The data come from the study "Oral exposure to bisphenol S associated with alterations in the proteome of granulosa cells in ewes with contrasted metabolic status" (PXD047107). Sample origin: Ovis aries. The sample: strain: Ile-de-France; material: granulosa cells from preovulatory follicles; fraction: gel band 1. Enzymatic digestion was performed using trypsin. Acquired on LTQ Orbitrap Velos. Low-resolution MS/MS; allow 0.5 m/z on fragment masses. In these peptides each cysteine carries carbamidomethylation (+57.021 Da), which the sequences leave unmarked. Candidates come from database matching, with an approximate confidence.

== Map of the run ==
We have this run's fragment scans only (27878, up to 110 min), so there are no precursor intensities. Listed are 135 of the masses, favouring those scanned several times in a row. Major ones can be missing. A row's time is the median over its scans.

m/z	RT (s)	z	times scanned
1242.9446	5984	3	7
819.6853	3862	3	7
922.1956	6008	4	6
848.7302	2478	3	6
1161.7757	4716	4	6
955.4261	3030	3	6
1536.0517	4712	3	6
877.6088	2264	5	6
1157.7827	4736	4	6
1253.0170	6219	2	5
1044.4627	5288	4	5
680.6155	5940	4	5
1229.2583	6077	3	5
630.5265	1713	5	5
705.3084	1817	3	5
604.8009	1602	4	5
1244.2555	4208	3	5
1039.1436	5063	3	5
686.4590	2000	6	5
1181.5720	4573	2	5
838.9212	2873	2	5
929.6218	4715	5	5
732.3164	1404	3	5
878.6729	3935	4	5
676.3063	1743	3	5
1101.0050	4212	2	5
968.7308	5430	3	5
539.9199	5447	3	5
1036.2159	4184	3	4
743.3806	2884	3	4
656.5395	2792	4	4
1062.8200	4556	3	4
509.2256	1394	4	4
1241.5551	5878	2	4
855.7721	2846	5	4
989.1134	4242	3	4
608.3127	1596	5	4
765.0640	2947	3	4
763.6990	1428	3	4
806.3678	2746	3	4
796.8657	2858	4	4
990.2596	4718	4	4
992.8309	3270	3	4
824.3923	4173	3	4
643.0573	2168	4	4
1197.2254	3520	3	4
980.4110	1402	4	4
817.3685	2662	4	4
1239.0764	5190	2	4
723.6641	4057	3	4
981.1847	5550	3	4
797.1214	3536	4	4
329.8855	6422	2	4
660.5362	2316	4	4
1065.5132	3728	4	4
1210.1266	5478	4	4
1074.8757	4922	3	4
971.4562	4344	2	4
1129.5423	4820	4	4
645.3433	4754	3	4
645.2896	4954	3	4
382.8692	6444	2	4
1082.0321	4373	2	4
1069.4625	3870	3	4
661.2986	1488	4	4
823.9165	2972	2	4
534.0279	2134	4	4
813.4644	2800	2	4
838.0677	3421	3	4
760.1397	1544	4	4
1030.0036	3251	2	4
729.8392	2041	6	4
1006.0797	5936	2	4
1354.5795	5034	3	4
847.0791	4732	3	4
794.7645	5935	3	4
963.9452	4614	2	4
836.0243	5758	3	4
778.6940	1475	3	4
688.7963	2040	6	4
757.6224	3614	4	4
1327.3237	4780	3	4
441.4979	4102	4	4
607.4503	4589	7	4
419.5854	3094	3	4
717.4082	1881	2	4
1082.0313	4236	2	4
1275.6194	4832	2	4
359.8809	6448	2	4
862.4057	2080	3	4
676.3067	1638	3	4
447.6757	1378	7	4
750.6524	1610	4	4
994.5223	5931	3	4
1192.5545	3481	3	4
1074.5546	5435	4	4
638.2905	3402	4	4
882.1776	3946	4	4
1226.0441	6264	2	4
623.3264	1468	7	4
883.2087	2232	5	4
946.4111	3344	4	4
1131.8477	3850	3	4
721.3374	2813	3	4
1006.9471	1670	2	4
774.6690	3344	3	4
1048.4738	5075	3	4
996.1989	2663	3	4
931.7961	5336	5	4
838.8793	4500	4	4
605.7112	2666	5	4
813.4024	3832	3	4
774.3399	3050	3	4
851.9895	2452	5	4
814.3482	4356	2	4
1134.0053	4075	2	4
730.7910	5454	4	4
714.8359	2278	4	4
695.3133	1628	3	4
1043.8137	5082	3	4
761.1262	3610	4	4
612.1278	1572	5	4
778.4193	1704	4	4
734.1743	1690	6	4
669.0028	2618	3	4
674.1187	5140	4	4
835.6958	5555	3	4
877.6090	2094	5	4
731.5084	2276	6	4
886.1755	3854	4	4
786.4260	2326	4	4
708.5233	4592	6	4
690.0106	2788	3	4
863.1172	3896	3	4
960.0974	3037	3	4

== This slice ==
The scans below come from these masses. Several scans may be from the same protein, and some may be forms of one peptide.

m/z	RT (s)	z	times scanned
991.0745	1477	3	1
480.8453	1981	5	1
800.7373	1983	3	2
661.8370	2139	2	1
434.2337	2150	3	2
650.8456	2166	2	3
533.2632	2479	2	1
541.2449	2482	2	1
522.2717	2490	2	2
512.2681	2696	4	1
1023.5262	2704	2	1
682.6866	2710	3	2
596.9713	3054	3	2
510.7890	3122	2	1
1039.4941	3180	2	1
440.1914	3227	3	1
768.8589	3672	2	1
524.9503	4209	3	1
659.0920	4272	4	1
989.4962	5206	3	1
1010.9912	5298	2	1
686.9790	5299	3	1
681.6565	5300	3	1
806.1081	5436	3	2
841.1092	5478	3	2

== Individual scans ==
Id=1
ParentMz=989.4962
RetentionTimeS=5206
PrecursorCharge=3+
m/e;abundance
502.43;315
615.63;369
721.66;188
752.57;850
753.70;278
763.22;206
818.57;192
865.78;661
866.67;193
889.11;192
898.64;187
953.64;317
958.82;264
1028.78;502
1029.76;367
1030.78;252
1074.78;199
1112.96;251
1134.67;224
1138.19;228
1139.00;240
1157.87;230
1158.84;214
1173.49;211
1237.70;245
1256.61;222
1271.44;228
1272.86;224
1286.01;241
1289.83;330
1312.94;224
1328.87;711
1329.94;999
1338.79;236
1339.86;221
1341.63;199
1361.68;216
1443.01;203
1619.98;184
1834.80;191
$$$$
Peptide: GFGSLNDKGEGEFWLGN(+0.98)EYLHLLTLR
Conf.: 75%
Also possible: GFGSLN(+0.98)DKGEGEFWLGNEYLHLLTLR (10%)
Source protein: Fibrinogen alpha chain (FGA, A0AC11E6W8)
Peak annotations (first sequence):
m/z 1329.94: y11
m/z 752.57: y6
m/z 865.78: y7
m/z 1028.78: y8
m/z 615.63: y5
m/z 1029.76: y8 isotope
m/z 1289.83: b23^2
m/z 502.43: y4
m/z 753.70: y6 isotope
m/z 1139.00: y19^2
m/z 1338.79: b13
m/z 1157.87: y9
m/z 1272.86: y10
m/z 1312.94: y11-NH3
m/z 1339.86: b13 isotope
m/z 763.22: b14^2
m/z 1443.01: y12
m/z 1074.78: y18^2
m/z 866.67: y7 isotope
m/z 1619.98: b15-H2O

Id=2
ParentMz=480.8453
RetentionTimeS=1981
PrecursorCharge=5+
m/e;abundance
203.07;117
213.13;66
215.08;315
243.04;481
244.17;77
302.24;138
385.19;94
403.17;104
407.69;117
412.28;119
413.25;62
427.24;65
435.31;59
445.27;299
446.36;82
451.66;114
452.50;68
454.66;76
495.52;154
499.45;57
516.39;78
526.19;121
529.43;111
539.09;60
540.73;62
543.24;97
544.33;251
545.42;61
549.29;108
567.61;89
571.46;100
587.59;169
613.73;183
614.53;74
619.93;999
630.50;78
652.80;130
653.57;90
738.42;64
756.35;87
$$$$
Peptide: LESDVPDLREIGSSGSKTSAHSK
Conf.: 99%
Source protein: Fibrinogen alpha chain (FGA, A0AC11E6W8)
Peak annotations:
m/z 619.93: y18^3
m/z 243.04: b2
m/z 215.08: a2
m/z 445.27: b4
m/z 544.33: b5
m/z 587.59: y17^3
m/z 495.52: y10^2
m/z 302.24: a3
m/z 652.80: y19^3
m/z 529.43: y5
m/z 549.29: y16^3
m/z 567.61: y12^2
m/z 756.35: b7
m/z 446.36: b4 isotope
m/z 630.50: y6
m/z 516.39: a5
m/z 427.24: b4-H2O
m/z 738.42: b7-H2O
m/z 545.42: b5 isotope
m/z 539.09: y11^2

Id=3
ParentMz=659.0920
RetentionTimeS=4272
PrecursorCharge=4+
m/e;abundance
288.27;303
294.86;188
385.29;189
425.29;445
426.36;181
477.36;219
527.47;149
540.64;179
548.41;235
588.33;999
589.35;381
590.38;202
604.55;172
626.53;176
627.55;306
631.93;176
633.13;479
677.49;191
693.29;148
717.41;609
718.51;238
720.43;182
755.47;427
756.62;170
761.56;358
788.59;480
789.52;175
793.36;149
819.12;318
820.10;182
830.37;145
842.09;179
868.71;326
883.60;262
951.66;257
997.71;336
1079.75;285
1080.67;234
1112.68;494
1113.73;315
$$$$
Peptide: GSILRVELEDWAGKGAYAEYHLR
Conf.: 99%
Source protein: Fibrinogen alpha chain (FGA, A0AC11E6W8)
Peak annotations:
m/z 588.33: y4
m/z 717.41: y5
m/z 1112.68: b10
m/z 788.59: y6
m/z 633.13: y11^2
m/z 425.29: y3
m/z 755.47: b7 or y19^3
m/z 589.35: y4 isotope
m/z 761.56: y13^2
m/z 997.71: b9
m/z 868.71: b8
m/z 819.12: y14^2
m/z 1113.73: b10 isotope
m/z 288.27: y2
m/z 1079.75: y9
m/z 883.60: y15^2
m/z 951.66: y7
m/z 718.51: y5 isotope
m/z 1080.67: y9 isotope
m/z 294.86: y4^2
m/z 842.09: b16^2
m/z 540.64: y9^2 or y14-H2O^3
m/z 626.53: b6
m/z 789.52: y6 isotope
m/z 604.55: y10^2
m/z 527.47: b5

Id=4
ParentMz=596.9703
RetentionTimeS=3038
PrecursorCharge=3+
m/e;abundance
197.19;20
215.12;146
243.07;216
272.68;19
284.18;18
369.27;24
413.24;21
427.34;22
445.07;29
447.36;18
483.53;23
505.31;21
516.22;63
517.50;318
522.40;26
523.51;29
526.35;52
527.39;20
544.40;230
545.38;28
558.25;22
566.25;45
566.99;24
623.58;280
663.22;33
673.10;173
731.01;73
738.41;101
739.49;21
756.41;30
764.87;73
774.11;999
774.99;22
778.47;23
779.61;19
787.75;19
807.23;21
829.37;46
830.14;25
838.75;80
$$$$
Against scan 2, this peptide measures about 611.30 Da lighter. The peaks in common include scan 2's b2, b5 and b7.
Peptide: LESDVPDLREIGSSGSK
Conf.: 99%
Source protein: Fibrinogen alpha chain (FGA, A0AC11E6W8)
Peak annotations:
m/z 774.11: y15^2
m/z 517.50: y10^2
m/z 623.58: y12^2
m/z 544.40: b5
m/z 243.07: b2
m/z 673.10: y13^2
m/z 215.12: a2
m/z 738.41: b7-H2O
m/z 838.75: y16^2
m/z 526.35: b5-H2O
m/z 663.22: b12^2
m/z 756.41: b7
m/z 545.38: b5 isotope
m/z 522.40: y6
m/z 778.47: b15^2
m/z 427.34: b4-H2O
m/z 739.49: b7-H2O isotope
m/z 527.39: b5-H2O isotope

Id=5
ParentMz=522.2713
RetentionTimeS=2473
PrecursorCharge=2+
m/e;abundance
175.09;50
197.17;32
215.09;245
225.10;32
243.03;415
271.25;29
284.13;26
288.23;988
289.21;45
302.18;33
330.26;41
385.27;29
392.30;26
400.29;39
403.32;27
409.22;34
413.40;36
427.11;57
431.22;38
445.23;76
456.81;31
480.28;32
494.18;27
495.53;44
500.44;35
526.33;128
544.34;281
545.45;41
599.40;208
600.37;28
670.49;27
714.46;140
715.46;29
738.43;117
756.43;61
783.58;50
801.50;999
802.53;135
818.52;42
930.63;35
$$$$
Relative to scan 4, the neutral mass is about 745.36 Da lighter. The peaks in common include scan 4's b2, b5 and b7.
Peptide: LESDVPDLR
Conf.: 99%
Source protein: Fibrinogen alpha chain (FGA, A0AC11E6W8)
Peak annotations:
m/z 801.50: y7
m/z 288.23: y2
m/z 243.03: b2
m/z 544.34: b5
m/z 215.09: a2
m/z 599.40: y5
m/z 714.46: y6
m/z 802.53: y7 isotope
m/z 526.33: b5-H2O
m/z 738.43: b7-H2O
m/z 445.23: b4
m/z 756.43: b7
m/z 175.09: y1
m/z 330.26: b3
m/z 545.45: b5 isotope
m/z 500.44: y4
m/z 930.63: y8
m/z 302.18: a3
m/z 385.27: y3-H2O
m/z 715.46: y6 isotope
m/z 271.25: y2-NH3
m/z 600.37: y5 isotope
m/z 403.32: y3

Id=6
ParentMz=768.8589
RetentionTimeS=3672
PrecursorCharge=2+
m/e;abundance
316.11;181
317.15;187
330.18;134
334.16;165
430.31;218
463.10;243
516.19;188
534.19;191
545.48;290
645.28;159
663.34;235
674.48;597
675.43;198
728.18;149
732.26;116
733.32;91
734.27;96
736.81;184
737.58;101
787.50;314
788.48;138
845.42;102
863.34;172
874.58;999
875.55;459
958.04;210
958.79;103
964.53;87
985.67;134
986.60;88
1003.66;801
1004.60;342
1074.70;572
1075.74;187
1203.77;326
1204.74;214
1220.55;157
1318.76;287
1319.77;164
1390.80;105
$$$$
Peptide: M(+15.99)ADEAESIEDLGIK
Conf.: 99%
Source protein: Fibrinogen alpha chain (FGA, A0AC11E6W8)
Peak annotations:
m/z 874.58: y8
m/z 1003.66: y9
m/z 674.48: y6
m/z 1074.70: y10
m/z 875.55: y8 isotope
m/z 1004.60: y9 isotope
m/z 1203.77: y11
m/z 787.50: y7
m/z 545.48: y5
m/z 1318.76: y12
m/z 463.10: b4
m/z 663.34: b6
m/z 430.31: y4
m/z 1204.74: y11 isotope
m/z 675.43: y6 isotope
m/z 534.19: b5
m/z 516.19: b5-H2O
m/z 1075.74: y10 isotope
m/z 317.15: b3-NH3 or y3
m/z 316.11: b3-H2O
m/z 863.34: b8
m/z 334.16: b3
m/z 1319.77: y12 isotope
m/z 645.28: b6-H2O
m/z 1220.55: b11
m/z 788.48: y7 isotope
m/z 985.67: y9-H2O
m/z 732.26: b7-H2O
m/z 1390.80: b13
m/z 845.42: b8-H2O

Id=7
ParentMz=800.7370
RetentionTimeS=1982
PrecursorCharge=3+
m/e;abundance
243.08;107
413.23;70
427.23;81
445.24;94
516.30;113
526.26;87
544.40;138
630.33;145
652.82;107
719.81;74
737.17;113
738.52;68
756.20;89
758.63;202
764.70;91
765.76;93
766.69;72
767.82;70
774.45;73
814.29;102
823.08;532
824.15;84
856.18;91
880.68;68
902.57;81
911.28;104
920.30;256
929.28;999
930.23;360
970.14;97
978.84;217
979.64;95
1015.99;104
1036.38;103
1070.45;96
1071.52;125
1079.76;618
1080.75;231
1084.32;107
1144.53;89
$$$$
Same neutral mass as scan 2, at another charge and at about the same time. Shared peaks include scan 2's b2, b4, b5, b7, y6 and y19^3.
Peptide: LESDVPDLREIGSSGSKTSAHSK
Conf.: 99%
Source protein: Fibrinogen alpha chain (FGA, A0AC11E6W8)
Peak annotations:
m/z 929.28: y18^2
m/z 1079.76: y21^2
m/z 823.08: y16^2
m/z 978.84: y19^2
m/z 758.63: y7
m/z 630.33: y6
m/z 544.40: b5
m/z 516.30: a5
m/z 652.82: y19^3
m/z 1084.32: b21^2
m/z 243.08: b2
m/z 1015.99: b20^2
m/z 1036.38: y20^2
m/z 445.24: b4
m/z 756.20: b7
m/z 1144.53: y22^2
m/z 526.26: b5-H2O
m/z 902.57: y9
m/z 427.23: b4-H2O
m/z 880.68: y17^2
m/z 738.52: b7-H2O

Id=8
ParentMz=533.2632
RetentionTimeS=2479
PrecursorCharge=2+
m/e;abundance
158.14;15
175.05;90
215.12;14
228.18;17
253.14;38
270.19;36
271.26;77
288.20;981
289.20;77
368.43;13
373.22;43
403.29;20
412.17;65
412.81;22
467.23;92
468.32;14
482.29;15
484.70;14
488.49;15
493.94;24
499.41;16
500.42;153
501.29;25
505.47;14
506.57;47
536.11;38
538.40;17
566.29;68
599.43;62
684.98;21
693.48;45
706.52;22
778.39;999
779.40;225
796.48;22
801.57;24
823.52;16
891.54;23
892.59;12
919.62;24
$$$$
Peptide: unassigned

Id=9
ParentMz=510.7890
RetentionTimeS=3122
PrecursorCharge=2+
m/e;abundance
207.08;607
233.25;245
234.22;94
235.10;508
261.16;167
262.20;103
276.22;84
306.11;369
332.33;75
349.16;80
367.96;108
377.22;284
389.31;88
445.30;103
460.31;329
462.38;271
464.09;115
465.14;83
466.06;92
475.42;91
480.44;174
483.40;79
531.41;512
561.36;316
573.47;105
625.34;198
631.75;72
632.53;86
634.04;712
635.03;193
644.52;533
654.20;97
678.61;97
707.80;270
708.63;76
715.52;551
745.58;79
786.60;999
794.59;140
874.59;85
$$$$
Peptide: AYAALAALEK
Conf.: 99%
Source protein: Interleukin enhancer binding factor 3 (ILF3, A0AC11B2A5)
Peak annotations:
m/z 786.60: y8
m/z 207.08: a2
m/z 715.52: y7
m/z 644.52: y6
m/z 531.41: y5
m/z 235.10: b2
m/z 306.11: b3
m/z 460.31: y4
m/z 561.36: b6
m/z 377.22: b4
m/z 475.42: y9^2
m/z 389.31: y3
m/z 632.53: b7
m/z 874.59: b9
m/z 276.22: y2
m/z 349.16: a4
m/z 745.58: b8

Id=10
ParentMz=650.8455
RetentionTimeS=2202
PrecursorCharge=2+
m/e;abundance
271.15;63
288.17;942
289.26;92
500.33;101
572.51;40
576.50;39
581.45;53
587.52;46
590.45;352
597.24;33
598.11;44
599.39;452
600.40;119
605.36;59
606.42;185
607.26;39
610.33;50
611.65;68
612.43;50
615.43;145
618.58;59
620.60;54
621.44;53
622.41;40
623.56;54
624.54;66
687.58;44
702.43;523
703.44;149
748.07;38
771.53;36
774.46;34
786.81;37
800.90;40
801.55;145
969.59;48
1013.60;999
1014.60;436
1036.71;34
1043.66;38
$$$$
Compared with scan 5, the neutral mass is about 257.15 Da heavier. Shared peaks include scan 5's y2 and y5. Moved by the same mass: scan 5's b3 to 587.52 (b5 here), b4 to 702.43 (b6 here), b7 to 1013.60 (b9 here).
Peptide: TRLESDVPDLR
Conf.: 99%
Source protein: Fibrinogen alpha chain (FGA, A0AC11E6W8)
Peak annotations:
m/z 1013.60: b9
m/z 288.17: y2
m/z 702.43: b6
m/z 599.39: y5
m/z 1014.60: b9 isotope
m/z 703.44: b6 isotope
m/z 801.55: y7 or b7
m/z 500.33: y4 or b4
m/z 271.15: y2-NH3
m/z 581.45: y5-H2O
m/z 587.52: b5
m/z 1043.66: y9

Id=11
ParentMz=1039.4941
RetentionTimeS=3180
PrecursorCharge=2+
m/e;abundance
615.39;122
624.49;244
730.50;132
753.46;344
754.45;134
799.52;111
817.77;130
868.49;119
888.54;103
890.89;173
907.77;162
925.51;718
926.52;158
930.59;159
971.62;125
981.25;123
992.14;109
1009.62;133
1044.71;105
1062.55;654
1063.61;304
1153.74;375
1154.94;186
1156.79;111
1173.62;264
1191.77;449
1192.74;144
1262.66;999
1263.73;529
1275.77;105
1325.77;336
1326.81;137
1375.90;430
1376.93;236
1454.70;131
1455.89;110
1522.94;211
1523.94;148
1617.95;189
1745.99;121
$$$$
Peptide: AQVEQFLAEHGDEYQSVK
Conf.: 99%
Source protein: Procollagen-lysine,2-oxoglutarate 5-dioxygenase 1 (JEQ12_003693, A0A836CYG4)
Peak annotations:
m/z 1262.66: y11
m/z 925.51: y8
m/z 1062.55: y9
m/z 1263.73: y11 isotope
m/z 1191.77: y10
m/z 1375.90: y12
m/z 1153.74: b10
m/z 753.46: y6
m/z 1325.77: b12
m/z 1063.61: y9 isotope
m/z 1173.62: y10-H2O
m/z 624.49: y5
m/z 1376.93: y12 isotope
m/z 1522.94: y13
m/z 1617.95: b14
m/z 1154.94: b10 isotope
m/z 890.89: y15^2
m/z 926.52: y8 isotope
m/z 1523.94: y13 isotope
m/z 1326.81: b12 isotope
m/z 754.45: y6 isotope
m/z 1454.70: b13
m/z 1745.99: b15
m/z 868.49: y7
m/z 799.52: b7-NH3
m/z 1455.89: b13 isotope
m/z 1044.71: y9-H2O

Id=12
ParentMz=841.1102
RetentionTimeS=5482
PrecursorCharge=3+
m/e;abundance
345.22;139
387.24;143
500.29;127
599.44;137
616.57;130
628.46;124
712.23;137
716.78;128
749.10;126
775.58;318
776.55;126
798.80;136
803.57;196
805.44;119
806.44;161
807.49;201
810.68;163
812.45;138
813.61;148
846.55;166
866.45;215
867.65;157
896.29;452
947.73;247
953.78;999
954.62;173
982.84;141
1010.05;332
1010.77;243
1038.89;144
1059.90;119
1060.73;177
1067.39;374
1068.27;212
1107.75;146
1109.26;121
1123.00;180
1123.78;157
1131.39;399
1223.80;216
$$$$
Peptide: IFQNLDGALDEVVLKFEMGQVR
Conf.: 90%
Source protein: Procollagen-lysine,2-oxoglutarate 5-dioxygenase 1 (JEQ12_003693, A0A836CYG4)
Peak annotations:
m/z 953.78: y17^2
m/z 896.29: y16^2
m/z 1131.39: y20^2
m/z 1067.39: y19^2
m/z 1010.05: y18^2
m/z 775.58: y13^2
m/z 866.45: y7
m/z 803.57: y21^3
m/z 1060.73: b19^2
m/z 1107.75: y9

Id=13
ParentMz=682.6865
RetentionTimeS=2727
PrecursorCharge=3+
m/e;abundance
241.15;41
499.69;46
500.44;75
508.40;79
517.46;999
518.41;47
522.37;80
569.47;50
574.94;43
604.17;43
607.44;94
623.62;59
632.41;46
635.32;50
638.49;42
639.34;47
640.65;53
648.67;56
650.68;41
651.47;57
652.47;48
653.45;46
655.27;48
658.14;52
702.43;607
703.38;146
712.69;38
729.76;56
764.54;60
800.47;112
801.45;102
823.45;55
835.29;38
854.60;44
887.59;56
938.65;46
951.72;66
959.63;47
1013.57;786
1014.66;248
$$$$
Against scan 4, the neutral mass is about 257.15 Da heavier. Shared peaks include scan 4's y6, y10^2 and y12^2. Shifted by that mass: that scan's b2 to 500.44 (b4 here), b7 to 1013.57 (b9 here).
Peptide: TRLESDVPDLREIGSSGSK
Conf.: 99%
Source protein: Fibrinogen alpha chain (FGA, A0AC11E6W8)
Peak annotations:
m/z 517.46: y10^2
m/z 1013.57: b9
m/z 702.43: b6
m/z 1014.66: b9 isotope
m/z 703.38: b6 isotope
m/z 522.37: y6
m/z 500.44: b4
m/z 764.54: y8
m/z 623.62: y12^2
m/z 569.47: b5-H2O
m/z 635.32: y7
m/z 574.94: y11^2

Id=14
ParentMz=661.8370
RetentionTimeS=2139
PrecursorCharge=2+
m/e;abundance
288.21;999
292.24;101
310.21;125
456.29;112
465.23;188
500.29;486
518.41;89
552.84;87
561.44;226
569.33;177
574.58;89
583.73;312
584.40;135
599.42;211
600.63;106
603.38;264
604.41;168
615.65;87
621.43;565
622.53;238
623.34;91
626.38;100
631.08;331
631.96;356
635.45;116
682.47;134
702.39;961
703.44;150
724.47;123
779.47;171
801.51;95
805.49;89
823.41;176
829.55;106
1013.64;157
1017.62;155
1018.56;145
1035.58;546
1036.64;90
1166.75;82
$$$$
Peptide: no confident match

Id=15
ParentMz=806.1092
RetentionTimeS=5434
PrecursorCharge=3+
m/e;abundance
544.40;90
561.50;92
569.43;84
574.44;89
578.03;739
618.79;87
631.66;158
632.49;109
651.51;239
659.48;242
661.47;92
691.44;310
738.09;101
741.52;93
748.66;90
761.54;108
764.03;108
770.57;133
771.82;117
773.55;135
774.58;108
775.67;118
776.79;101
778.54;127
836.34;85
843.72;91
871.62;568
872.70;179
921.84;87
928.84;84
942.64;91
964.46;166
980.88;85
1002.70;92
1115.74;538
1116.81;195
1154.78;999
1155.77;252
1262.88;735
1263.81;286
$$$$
Peptide: AYAALAALEKLFPDAPLSLEANK
Conf.: 99%
Source protein: Interleukin enhancer binding factor 3 (ILF3, A0AC11B2A5)
Peak annotations:
m/z 1154.78: y11
m/z 578.03: y11^2
m/z 1262.88: b12
m/z 871.62: y8
m/z 1115.74: b11
m/z 1263.81: b12 isotope
m/z 1155.77: y11 isotope
m/z 651.51: y12^2
m/z 1116.81: b11 isotope
m/z 872.70: y8 isotope
m/z 964.46: y18^2
m/z 773.55: b15^2
m/z 774.58: y7
m/z 738.09: b14^2
m/z 561.50: b6
m/z 1002.70: b10
m/z 661.47: y6
m/z 942.64: y9
m/z 574.44: y5
m/z 928.84: y17^2

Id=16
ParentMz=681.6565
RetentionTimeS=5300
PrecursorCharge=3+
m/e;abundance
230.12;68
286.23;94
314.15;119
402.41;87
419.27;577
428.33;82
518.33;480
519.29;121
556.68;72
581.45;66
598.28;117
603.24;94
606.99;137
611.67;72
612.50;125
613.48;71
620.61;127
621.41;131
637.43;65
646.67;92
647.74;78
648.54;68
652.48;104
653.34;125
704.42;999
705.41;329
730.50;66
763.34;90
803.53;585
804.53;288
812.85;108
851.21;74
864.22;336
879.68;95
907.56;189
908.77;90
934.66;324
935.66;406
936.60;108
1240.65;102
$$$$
Peptide: DNSPYEIENGVVWVPFR with a sodium ion in place of a proton (+21.982 Da) (unlocalised)
Conf.: 40%
Source protein: Fibrinogen alpha chain (FGA, A0AC11E6W8), if the peptide is right
Peak annotations:
m/z 704.42: y5
m/z 803.53: y6
m/z 419.27: y3
m/z 518.33: y4
m/z 864.22: y14^2
m/z 705.41: y5 isotope
m/z 934.66: b16^2
m/z 804.53: y6 isotope
m/z 907.56: y15^2
m/z 620.61: b11^2
m/z 519.29: y4 isotope
m/z 812.85: b14^2
m/z 1240.65: b11
m/z 763.34: b13^2
m/z 402.41: y6^2
m/z 611.67: b11-H2O^2
m/z 230.12: b2

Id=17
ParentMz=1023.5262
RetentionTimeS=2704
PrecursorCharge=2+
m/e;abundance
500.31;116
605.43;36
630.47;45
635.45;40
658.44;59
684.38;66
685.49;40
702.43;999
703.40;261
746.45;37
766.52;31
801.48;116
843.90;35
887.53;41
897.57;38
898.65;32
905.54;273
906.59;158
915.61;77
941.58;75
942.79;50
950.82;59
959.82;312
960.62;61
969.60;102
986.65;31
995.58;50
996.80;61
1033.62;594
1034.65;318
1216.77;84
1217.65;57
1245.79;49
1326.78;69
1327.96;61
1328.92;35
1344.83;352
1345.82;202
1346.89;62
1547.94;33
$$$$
Same neutral mass as scan 13, at another charge and at about the same time. The peaks in common include scan 13's b4, b6 and y7.
Peptide: TRLESDVPDLREIGSSGSK
Conf.: 90%
Source protein: Fibrinogen alpha chain (FGA, A0AC11E6W8)
Peak annotations:
m/z 702.43: b6
m/z 1033.62: y10
m/z 1344.83: y13
m/z 1034.65: y10 isotope
m/z 703.40: b6 isotope
m/z 1345.82: y13 isotope
m/z 500.31: b4
m/z 801.48: b7
m/z 1326.78: y13-H2O
m/z 684.38: b6-H2O
m/z 1327.96: y13-H2O isotope
m/z 995.58: b9-H2O
m/z 1245.79: y12
m/z 635.45: y7
m/z 746.45: y8-H2O

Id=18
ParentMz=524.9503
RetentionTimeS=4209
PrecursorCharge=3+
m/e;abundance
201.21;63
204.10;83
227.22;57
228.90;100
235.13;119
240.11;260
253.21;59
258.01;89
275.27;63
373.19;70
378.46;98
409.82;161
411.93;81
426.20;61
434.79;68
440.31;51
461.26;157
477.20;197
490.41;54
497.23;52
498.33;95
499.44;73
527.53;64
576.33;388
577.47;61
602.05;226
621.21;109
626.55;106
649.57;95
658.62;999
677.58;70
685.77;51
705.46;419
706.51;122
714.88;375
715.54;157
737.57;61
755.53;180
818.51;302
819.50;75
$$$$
Peptide: GSILRVELEDWAGK
Conf.: 99%
Source protein: Fibrinogen alpha chain (FGA, A0AC11E6W8)
Peak annotations:
m/z 658.62: y11^2
m/z 705.46: y6
m/z 576.33: y5
m/z 714.88: y12^2
m/z 818.51: y7
m/z 240.11: b3-H2O
m/z 602.05: y10^2
m/z 477.20: y12^3
m/z 755.53: b7
m/z 409.82: y7^2
m/z 461.26: y4
m/z 706.51: y6 isotope
m/z 626.55: b6
m/z 378.46: b7^2
m/z 204.10: y2
m/z 819.50: y7 isotope
m/z 434.79: b8^2
m/z 527.53: b5
m/z 275.27: y3
m/z 737.57: b7-H2O
m/z 577.47: y5 isotope
m/z 490.41: b9-H2O^2
m/z 685.77: b12^2

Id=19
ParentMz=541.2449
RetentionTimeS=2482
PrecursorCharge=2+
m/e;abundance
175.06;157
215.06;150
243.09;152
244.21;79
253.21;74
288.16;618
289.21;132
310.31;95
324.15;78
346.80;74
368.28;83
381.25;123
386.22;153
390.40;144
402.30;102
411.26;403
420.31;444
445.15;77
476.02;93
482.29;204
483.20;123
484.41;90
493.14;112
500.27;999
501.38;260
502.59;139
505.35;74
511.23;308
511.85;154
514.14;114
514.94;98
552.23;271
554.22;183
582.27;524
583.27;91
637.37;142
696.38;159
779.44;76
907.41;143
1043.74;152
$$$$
Peptide: no confident match

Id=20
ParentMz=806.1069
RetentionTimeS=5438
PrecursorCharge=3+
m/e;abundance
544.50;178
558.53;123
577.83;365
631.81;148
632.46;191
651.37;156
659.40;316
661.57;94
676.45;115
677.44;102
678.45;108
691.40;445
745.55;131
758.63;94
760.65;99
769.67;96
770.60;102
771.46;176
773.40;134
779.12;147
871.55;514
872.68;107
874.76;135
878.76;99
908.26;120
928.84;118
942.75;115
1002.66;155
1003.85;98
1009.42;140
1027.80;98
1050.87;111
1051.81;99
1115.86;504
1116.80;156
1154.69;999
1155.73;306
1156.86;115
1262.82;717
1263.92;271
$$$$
The same precursor as scan 15 and at about the same time. The peaks in common include scan 15's b15^2, y6, y8, y9, y11, y11^2, y12^2 and y17^2.
Peptide: AYAALAALEKLFPDAPLSLEANK
Conf.: 90%
Source protein: Interleukin enhancer binding factor 3 (ILF3, A0AC11B2A5)
Peak annotations:
m/z 1154.69: y11
m/z 1262.82: b12
m/z 871.55: y8
m/z 1115.86: b11
m/z 577.83: y11^2
m/z 1155.73: y11 isotope
m/z 1263.92: b12 isotope
m/z 632.46: b7
m/z 651.37: y12^2
m/z 1116.80: b11 isotope
m/z 1002.66: b10
m/z 773.40: b15^2
m/z 745.55: b8
m/z 558.53: b11^2
m/z 928.84: y17^2
m/z 942.75: y9
m/z 872.68: y8 isotope
m/z 878.76: b17^2
m/z 1003.85: b10 isotope
m/z 661.57: y6

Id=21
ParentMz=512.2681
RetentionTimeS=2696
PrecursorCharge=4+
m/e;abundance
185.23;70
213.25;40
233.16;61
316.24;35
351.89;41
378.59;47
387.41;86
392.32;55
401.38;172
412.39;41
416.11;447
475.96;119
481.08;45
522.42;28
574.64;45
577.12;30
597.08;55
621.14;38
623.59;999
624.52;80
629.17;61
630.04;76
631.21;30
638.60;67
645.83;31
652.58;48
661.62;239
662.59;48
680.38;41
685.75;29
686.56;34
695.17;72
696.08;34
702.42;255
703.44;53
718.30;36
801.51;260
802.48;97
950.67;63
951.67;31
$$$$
The same neutral mass as scan 13, at another charge. Shared peaks include that scan's b6, y6 and y12^2.
Peptide: TRLESDVPDLREIGSSGSK
Conf.: 90%
Source protein: Fibrinogen alpha chain (FGA, A0AC11E6W8)
Peak annotations:
m/z 623.59: y12^2
m/z 416.11: y12^3
m/z 801.51: b7
m/z 702.42: b6
m/z 401.38: b7^2
m/z 802.48: b7 isotope
m/z 950.67: b18^2
m/z 233.16: y5^2
m/z 703.44: b6 isotope
m/z 351.89: b6^2
m/z 522.42: y6

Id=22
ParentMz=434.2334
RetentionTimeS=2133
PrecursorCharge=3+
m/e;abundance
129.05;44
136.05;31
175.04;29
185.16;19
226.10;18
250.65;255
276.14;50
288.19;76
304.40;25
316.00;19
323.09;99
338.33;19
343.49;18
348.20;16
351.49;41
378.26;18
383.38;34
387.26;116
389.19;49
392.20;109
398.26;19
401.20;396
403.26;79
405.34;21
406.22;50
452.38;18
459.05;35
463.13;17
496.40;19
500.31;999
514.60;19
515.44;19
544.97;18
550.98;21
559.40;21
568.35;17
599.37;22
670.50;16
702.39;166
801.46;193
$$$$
Same neutral mass as scan 10, at another charge. Recurring here: that scan's b6, y2 and y5.
Peptide: TRLESDVPDLR
Conf.: 99%
Source protein: Fibrinogen alpha chain (FGA, A0AC11E6W8)
Peak annotations:
m/z 500.31: y4 or b4
m/z 401.20: y7^2 or b7^2
m/z 250.65: b4^2 or y4^2
m/z 801.46: y7 or b7
m/z 702.39: b6
m/z 392.20: b7-H2O^2 or y7-H2O^2
m/z 403.26: y3
m/z 288.19: y2
m/z 175.04: y1
m/z 599.37: y5

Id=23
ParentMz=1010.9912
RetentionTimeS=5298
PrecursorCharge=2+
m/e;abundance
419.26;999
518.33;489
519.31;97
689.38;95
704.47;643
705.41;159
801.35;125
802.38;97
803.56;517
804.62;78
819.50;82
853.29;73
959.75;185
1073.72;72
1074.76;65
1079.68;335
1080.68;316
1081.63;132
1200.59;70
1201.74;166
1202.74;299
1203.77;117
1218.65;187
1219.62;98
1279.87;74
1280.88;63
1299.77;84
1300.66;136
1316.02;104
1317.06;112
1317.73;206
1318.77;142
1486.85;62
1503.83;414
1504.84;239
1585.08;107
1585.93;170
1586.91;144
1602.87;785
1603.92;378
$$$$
Peptide: DNSPYEIENGVVWVPFR
Conf.: 99%
Source protein: Fibrinogen alpha chain (FGA, A0AC11E6W8)
Peak annotations:
m/z 419.26: y3
m/z 1602.87: b14
m/z 704.47: y5
m/z 803.56: y6
m/z 518.33: y4
m/z 1503.83: b13
m/z 1603.92: b14 isotope
m/z 1202.74: y10
m/z 1504.84: b13 isotope
m/z 1317.73: b12
m/z 1218.65: b11
m/z 959.75: y8
m/z 705.41: y5 isotope
m/z 1318.77: b12 isotope
m/z 1300.66: b12-NH3
m/z 801.35: b7-H2O
m/z 1203.77: y10 isotope
m/z 1316.02: y11
m/z 1219.62: b11 isotope
m/z 519.31: y4 isotope
m/z 689.38: b6-NH3
m/z 1299.77: b12-H2O
m/z 819.50: b7
m/z 853.29: y14^2
m/z 1073.72: y9
m/z 1200.59: b11-H2O
m/z 1486.85: b13-NH3

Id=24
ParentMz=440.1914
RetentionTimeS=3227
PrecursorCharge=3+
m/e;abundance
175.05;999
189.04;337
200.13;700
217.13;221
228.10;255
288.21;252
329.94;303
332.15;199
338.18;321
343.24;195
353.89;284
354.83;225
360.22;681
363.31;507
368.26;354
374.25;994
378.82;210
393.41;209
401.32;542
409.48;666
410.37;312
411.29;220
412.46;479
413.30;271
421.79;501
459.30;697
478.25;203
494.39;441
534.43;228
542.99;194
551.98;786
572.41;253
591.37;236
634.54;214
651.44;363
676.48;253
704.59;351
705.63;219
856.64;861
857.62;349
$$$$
Peptide: SEDYVDIVQGR with a calcium ion in place of two protons (+37.947 Da); the site is not settled
Conf.: 90%
Source protein: Procollagen-lysine,2-oxoglutarate 5-dioxygenase 1 (JEQ12_003693, A0A836CYG4)
Peak annotations:
m/z 175.05: y1
m/z 374.25: b6^2
m/z 551.98: y9^2
m/z 459.30: y4
m/z 360.22: y3
m/z 363.31: y6^2
m/z 421.79: b7-H2O^2
m/z 494.39: y8^2
m/z 189.04: a2
m/z 572.41: y5
m/z 217.13: b2
m/z 332.15: b3
m/z 343.24: y3-NH3
m/z 542.99: y9-H2O^2

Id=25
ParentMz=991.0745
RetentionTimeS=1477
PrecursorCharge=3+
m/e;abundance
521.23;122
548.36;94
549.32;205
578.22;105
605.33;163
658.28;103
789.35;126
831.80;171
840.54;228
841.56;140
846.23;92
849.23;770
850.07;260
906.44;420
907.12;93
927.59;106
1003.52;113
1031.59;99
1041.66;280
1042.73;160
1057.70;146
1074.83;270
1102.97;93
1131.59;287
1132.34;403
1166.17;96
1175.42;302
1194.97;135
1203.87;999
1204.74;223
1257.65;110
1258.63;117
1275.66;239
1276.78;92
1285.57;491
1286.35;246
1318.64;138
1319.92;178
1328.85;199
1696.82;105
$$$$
Peptide: SGGNSYGSGGSSYNPGSHGGYGGSGGGSSYQGK
Conf.: 90%
Source protein: Interleukin enhancer binding factor 3 (ILF3, A0AC11B2A5)
Peak annotations:
m/z 1203.87: y27^2
m/z 849.23: y19^2
m/z 1175.42: y26^2
m/z 1131.59: y25^2
m/z 1041.66: y12
m/z 1074.83: y23^2
m/z 1275.66: b14
m/z 840.54: y9
m/z 549.32: b6-NH3
m/z 1328.85: y29^2
m/z 605.33: b7-H2O
m/z 1042.73: y12 isotope
m/z 1057.70: b24-H2O^2
m/z 841.56: y9 isotope
m/z 1318.64: y15
m/z 1258.63: b14-NH3
m/z 1257.65: b14-H2O
m/z 927.59: y10
m/z 1696.82: y19
m/z 1166.17: y26-H2O^2
m/z 548.36: b6-H2O
m/z 1102.97: y24^2
m/z 1276.78: b14 isotope

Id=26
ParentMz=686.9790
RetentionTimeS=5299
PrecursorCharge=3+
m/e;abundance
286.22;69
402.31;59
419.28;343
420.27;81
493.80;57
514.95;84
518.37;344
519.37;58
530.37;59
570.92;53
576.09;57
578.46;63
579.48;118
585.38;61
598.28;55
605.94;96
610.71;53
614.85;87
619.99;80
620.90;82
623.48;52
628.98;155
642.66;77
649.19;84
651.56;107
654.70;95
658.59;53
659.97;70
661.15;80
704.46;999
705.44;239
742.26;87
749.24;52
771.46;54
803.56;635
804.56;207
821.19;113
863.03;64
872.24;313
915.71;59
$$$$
Compared with scan 23, this peptide measures about 37.95 Da heavier. Shared peaks include scan 23's y3, y4, y5 and y6. Shifted by that mass, divided by the ion's charge: scan 23's y14^2 to 872.24.
Peptide: DNSPYEIENGVVWVPFR, carrying a calcium ion in place of two protons (+37.947 Da) at an undetermined site
Conf.: 90%
Source protein: Fibrinogen alpha chain (FGA, A0AC11E6W8)
Peak annotations:
m/z 704.46: y5
m/z 803.56: y6
m/z 518.37: y4
m/z 419.28: y3
m/z 872.24: y14^2
m/z 705.44: y5 isotope
m/z 804.56: y6 isotope
m/z 628.98: b11^2
m/z 579.48: b10^2
m/z 821.19: b14^2
m/z 742.26: y12^2
m/z 420.27: y3 isotope
m/z 619.99: b11-H2O^2
m/z 863.03: y14-H2O^2
m/z 915.71: y15^2
m/z 519.37: y4 isotope
m/z 493.80: b8^2
m/z 771.46: b13^2
m/z 658.59: y11^2

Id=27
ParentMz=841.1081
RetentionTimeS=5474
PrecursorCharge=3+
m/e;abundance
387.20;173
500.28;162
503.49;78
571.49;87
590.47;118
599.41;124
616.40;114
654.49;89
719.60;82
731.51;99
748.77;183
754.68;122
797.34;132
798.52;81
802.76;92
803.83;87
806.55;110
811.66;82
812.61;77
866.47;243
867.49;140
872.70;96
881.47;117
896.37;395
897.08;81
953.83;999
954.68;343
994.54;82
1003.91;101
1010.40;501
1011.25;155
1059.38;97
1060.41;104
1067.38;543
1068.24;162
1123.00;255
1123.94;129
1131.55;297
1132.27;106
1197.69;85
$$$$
The same precursor as scan 12 and at about the same time. Shared peaks include that scan's y7, y16^2, y17^2, y18^2, y19^2 and y20^2.
Peptide: IFQNLDGALDEVVLKFEMGQVR
Conf.: 99%
Source protein: Procollagen-lysine,2-oxoglutarate 5-dioxygenase 1 (JEQ12_003693, A0A836CYG4)
Peak annotations:
m/z 953.83: y17^2
m/z 1067.38: y19^2
m/z 1010.40: y18^2
m/z 896.37: y16^2
m/z 1131.55: y20^2
m/z 866.47: y7
m/z 599.41: b5-NH3
m/z 754.68: y20^3
m/z 590.47: y5
m/z 616.40: b5
m/z 731.51: b6
m/z 994.54: y8
m/z 719.60: y6
m/z 503.49: b4

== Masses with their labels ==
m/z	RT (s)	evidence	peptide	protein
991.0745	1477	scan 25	SGGNSYGSGGSSYNPGSHGGYGGSGGGSSYQGK	ILF3
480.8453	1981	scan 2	LESDVPDLREIGSSGSKTSAHSK	FGA
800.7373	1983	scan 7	LESDVPDLREIGSSGSKTSAHSK	FGA
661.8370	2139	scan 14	unknown	-
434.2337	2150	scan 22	TRLESDVPDLR	FGA
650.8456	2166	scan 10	TRLESDVPDLR	FGA
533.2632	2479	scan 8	unknown	-
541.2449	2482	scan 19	unknown	-
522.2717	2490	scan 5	LESDVPDLR	FGA
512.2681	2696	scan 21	TRLESDVPDLREIGSSGSK	FGA
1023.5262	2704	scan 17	TRLESDVPDLREIGSSGSK	FGA
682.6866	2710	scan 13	TRLESDVPDLREIGSSGSK	FGA
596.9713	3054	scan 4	LESDVPDLREIGSSGSK	FGA
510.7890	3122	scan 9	AYAALAALEK	ILF3
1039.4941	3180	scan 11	AQVEQFLAEHGDEYQSVK	Procollagen-lysine,2-oxoglutarate 5-dioxygenase 1 (A0A836CYG4)
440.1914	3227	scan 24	SEDYVDIVQGR with a calcium ion in place of two protons (+37.947 Da); the site is not settled	Procollagen-lysine,2-oxoglutarate 5-dioxygenase 1 (A0A836CYG4)
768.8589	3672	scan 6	M(+15.99)ADEAESIEDLGIK	FGA
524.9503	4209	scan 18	GSILRVELEDWAGK	FGA
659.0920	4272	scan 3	GSILRVELEDWAGKGAYAEYHLR	FGA
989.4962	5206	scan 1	GFGSLNDKGEGEFWLGN(+0.98)EYLHLLTLR (site uncertain)	FGA
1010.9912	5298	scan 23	DNSPYEIENGVVWVPFR	FGA
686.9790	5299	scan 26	DNSPYEIENGVVWVPFR, carrying a calcium ion in place of two protons (+37.947 Da) at an undetermined site	FGA
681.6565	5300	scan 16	DNSPYEIENGVVWVPFR + a sodium ion in place of a proton (+21.982 Da) (site open) (only a guess)	FGA, if the peptide is right
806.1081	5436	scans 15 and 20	AYAALAALEKLFPDAPLSLEANK	ILF3
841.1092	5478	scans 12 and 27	IFQNLDGALDEVVLKFEMGQVR	Procollagen-lysine,2-oxoglutarate 5-dioxygenase 1 (A0A836CYG4)

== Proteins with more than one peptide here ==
- Scans 1, 2, 3, 4, 5, 6, 7, 10, 13, 17, 18, 21, 22, 23 and 26: 10 peptides of Fibrinogen alpha chain (FGA, A0AC11E6W8). These scans cover residues 552-576, 599-612, 693-741 and 829-845 of its 864 residues. Scan 16 may belong here too.
- Scans 9, 15, 20 and 25: 3 peptides of Interleukin enhancer binding factor 3 (ILF3, A0AC11B2A5). These scans cover residues 582-604 and 821-853 of its 899 residues.
- Scans 11, 12, 24 and 27: 3 peptides of Procollagen-lysine,2-oxoglutarate 5-dioxygenase 1 (JEQ12_003693, A0A836CYG4). These scans cover residues 205-226, 330-347 and 430-440 of its 726 residues.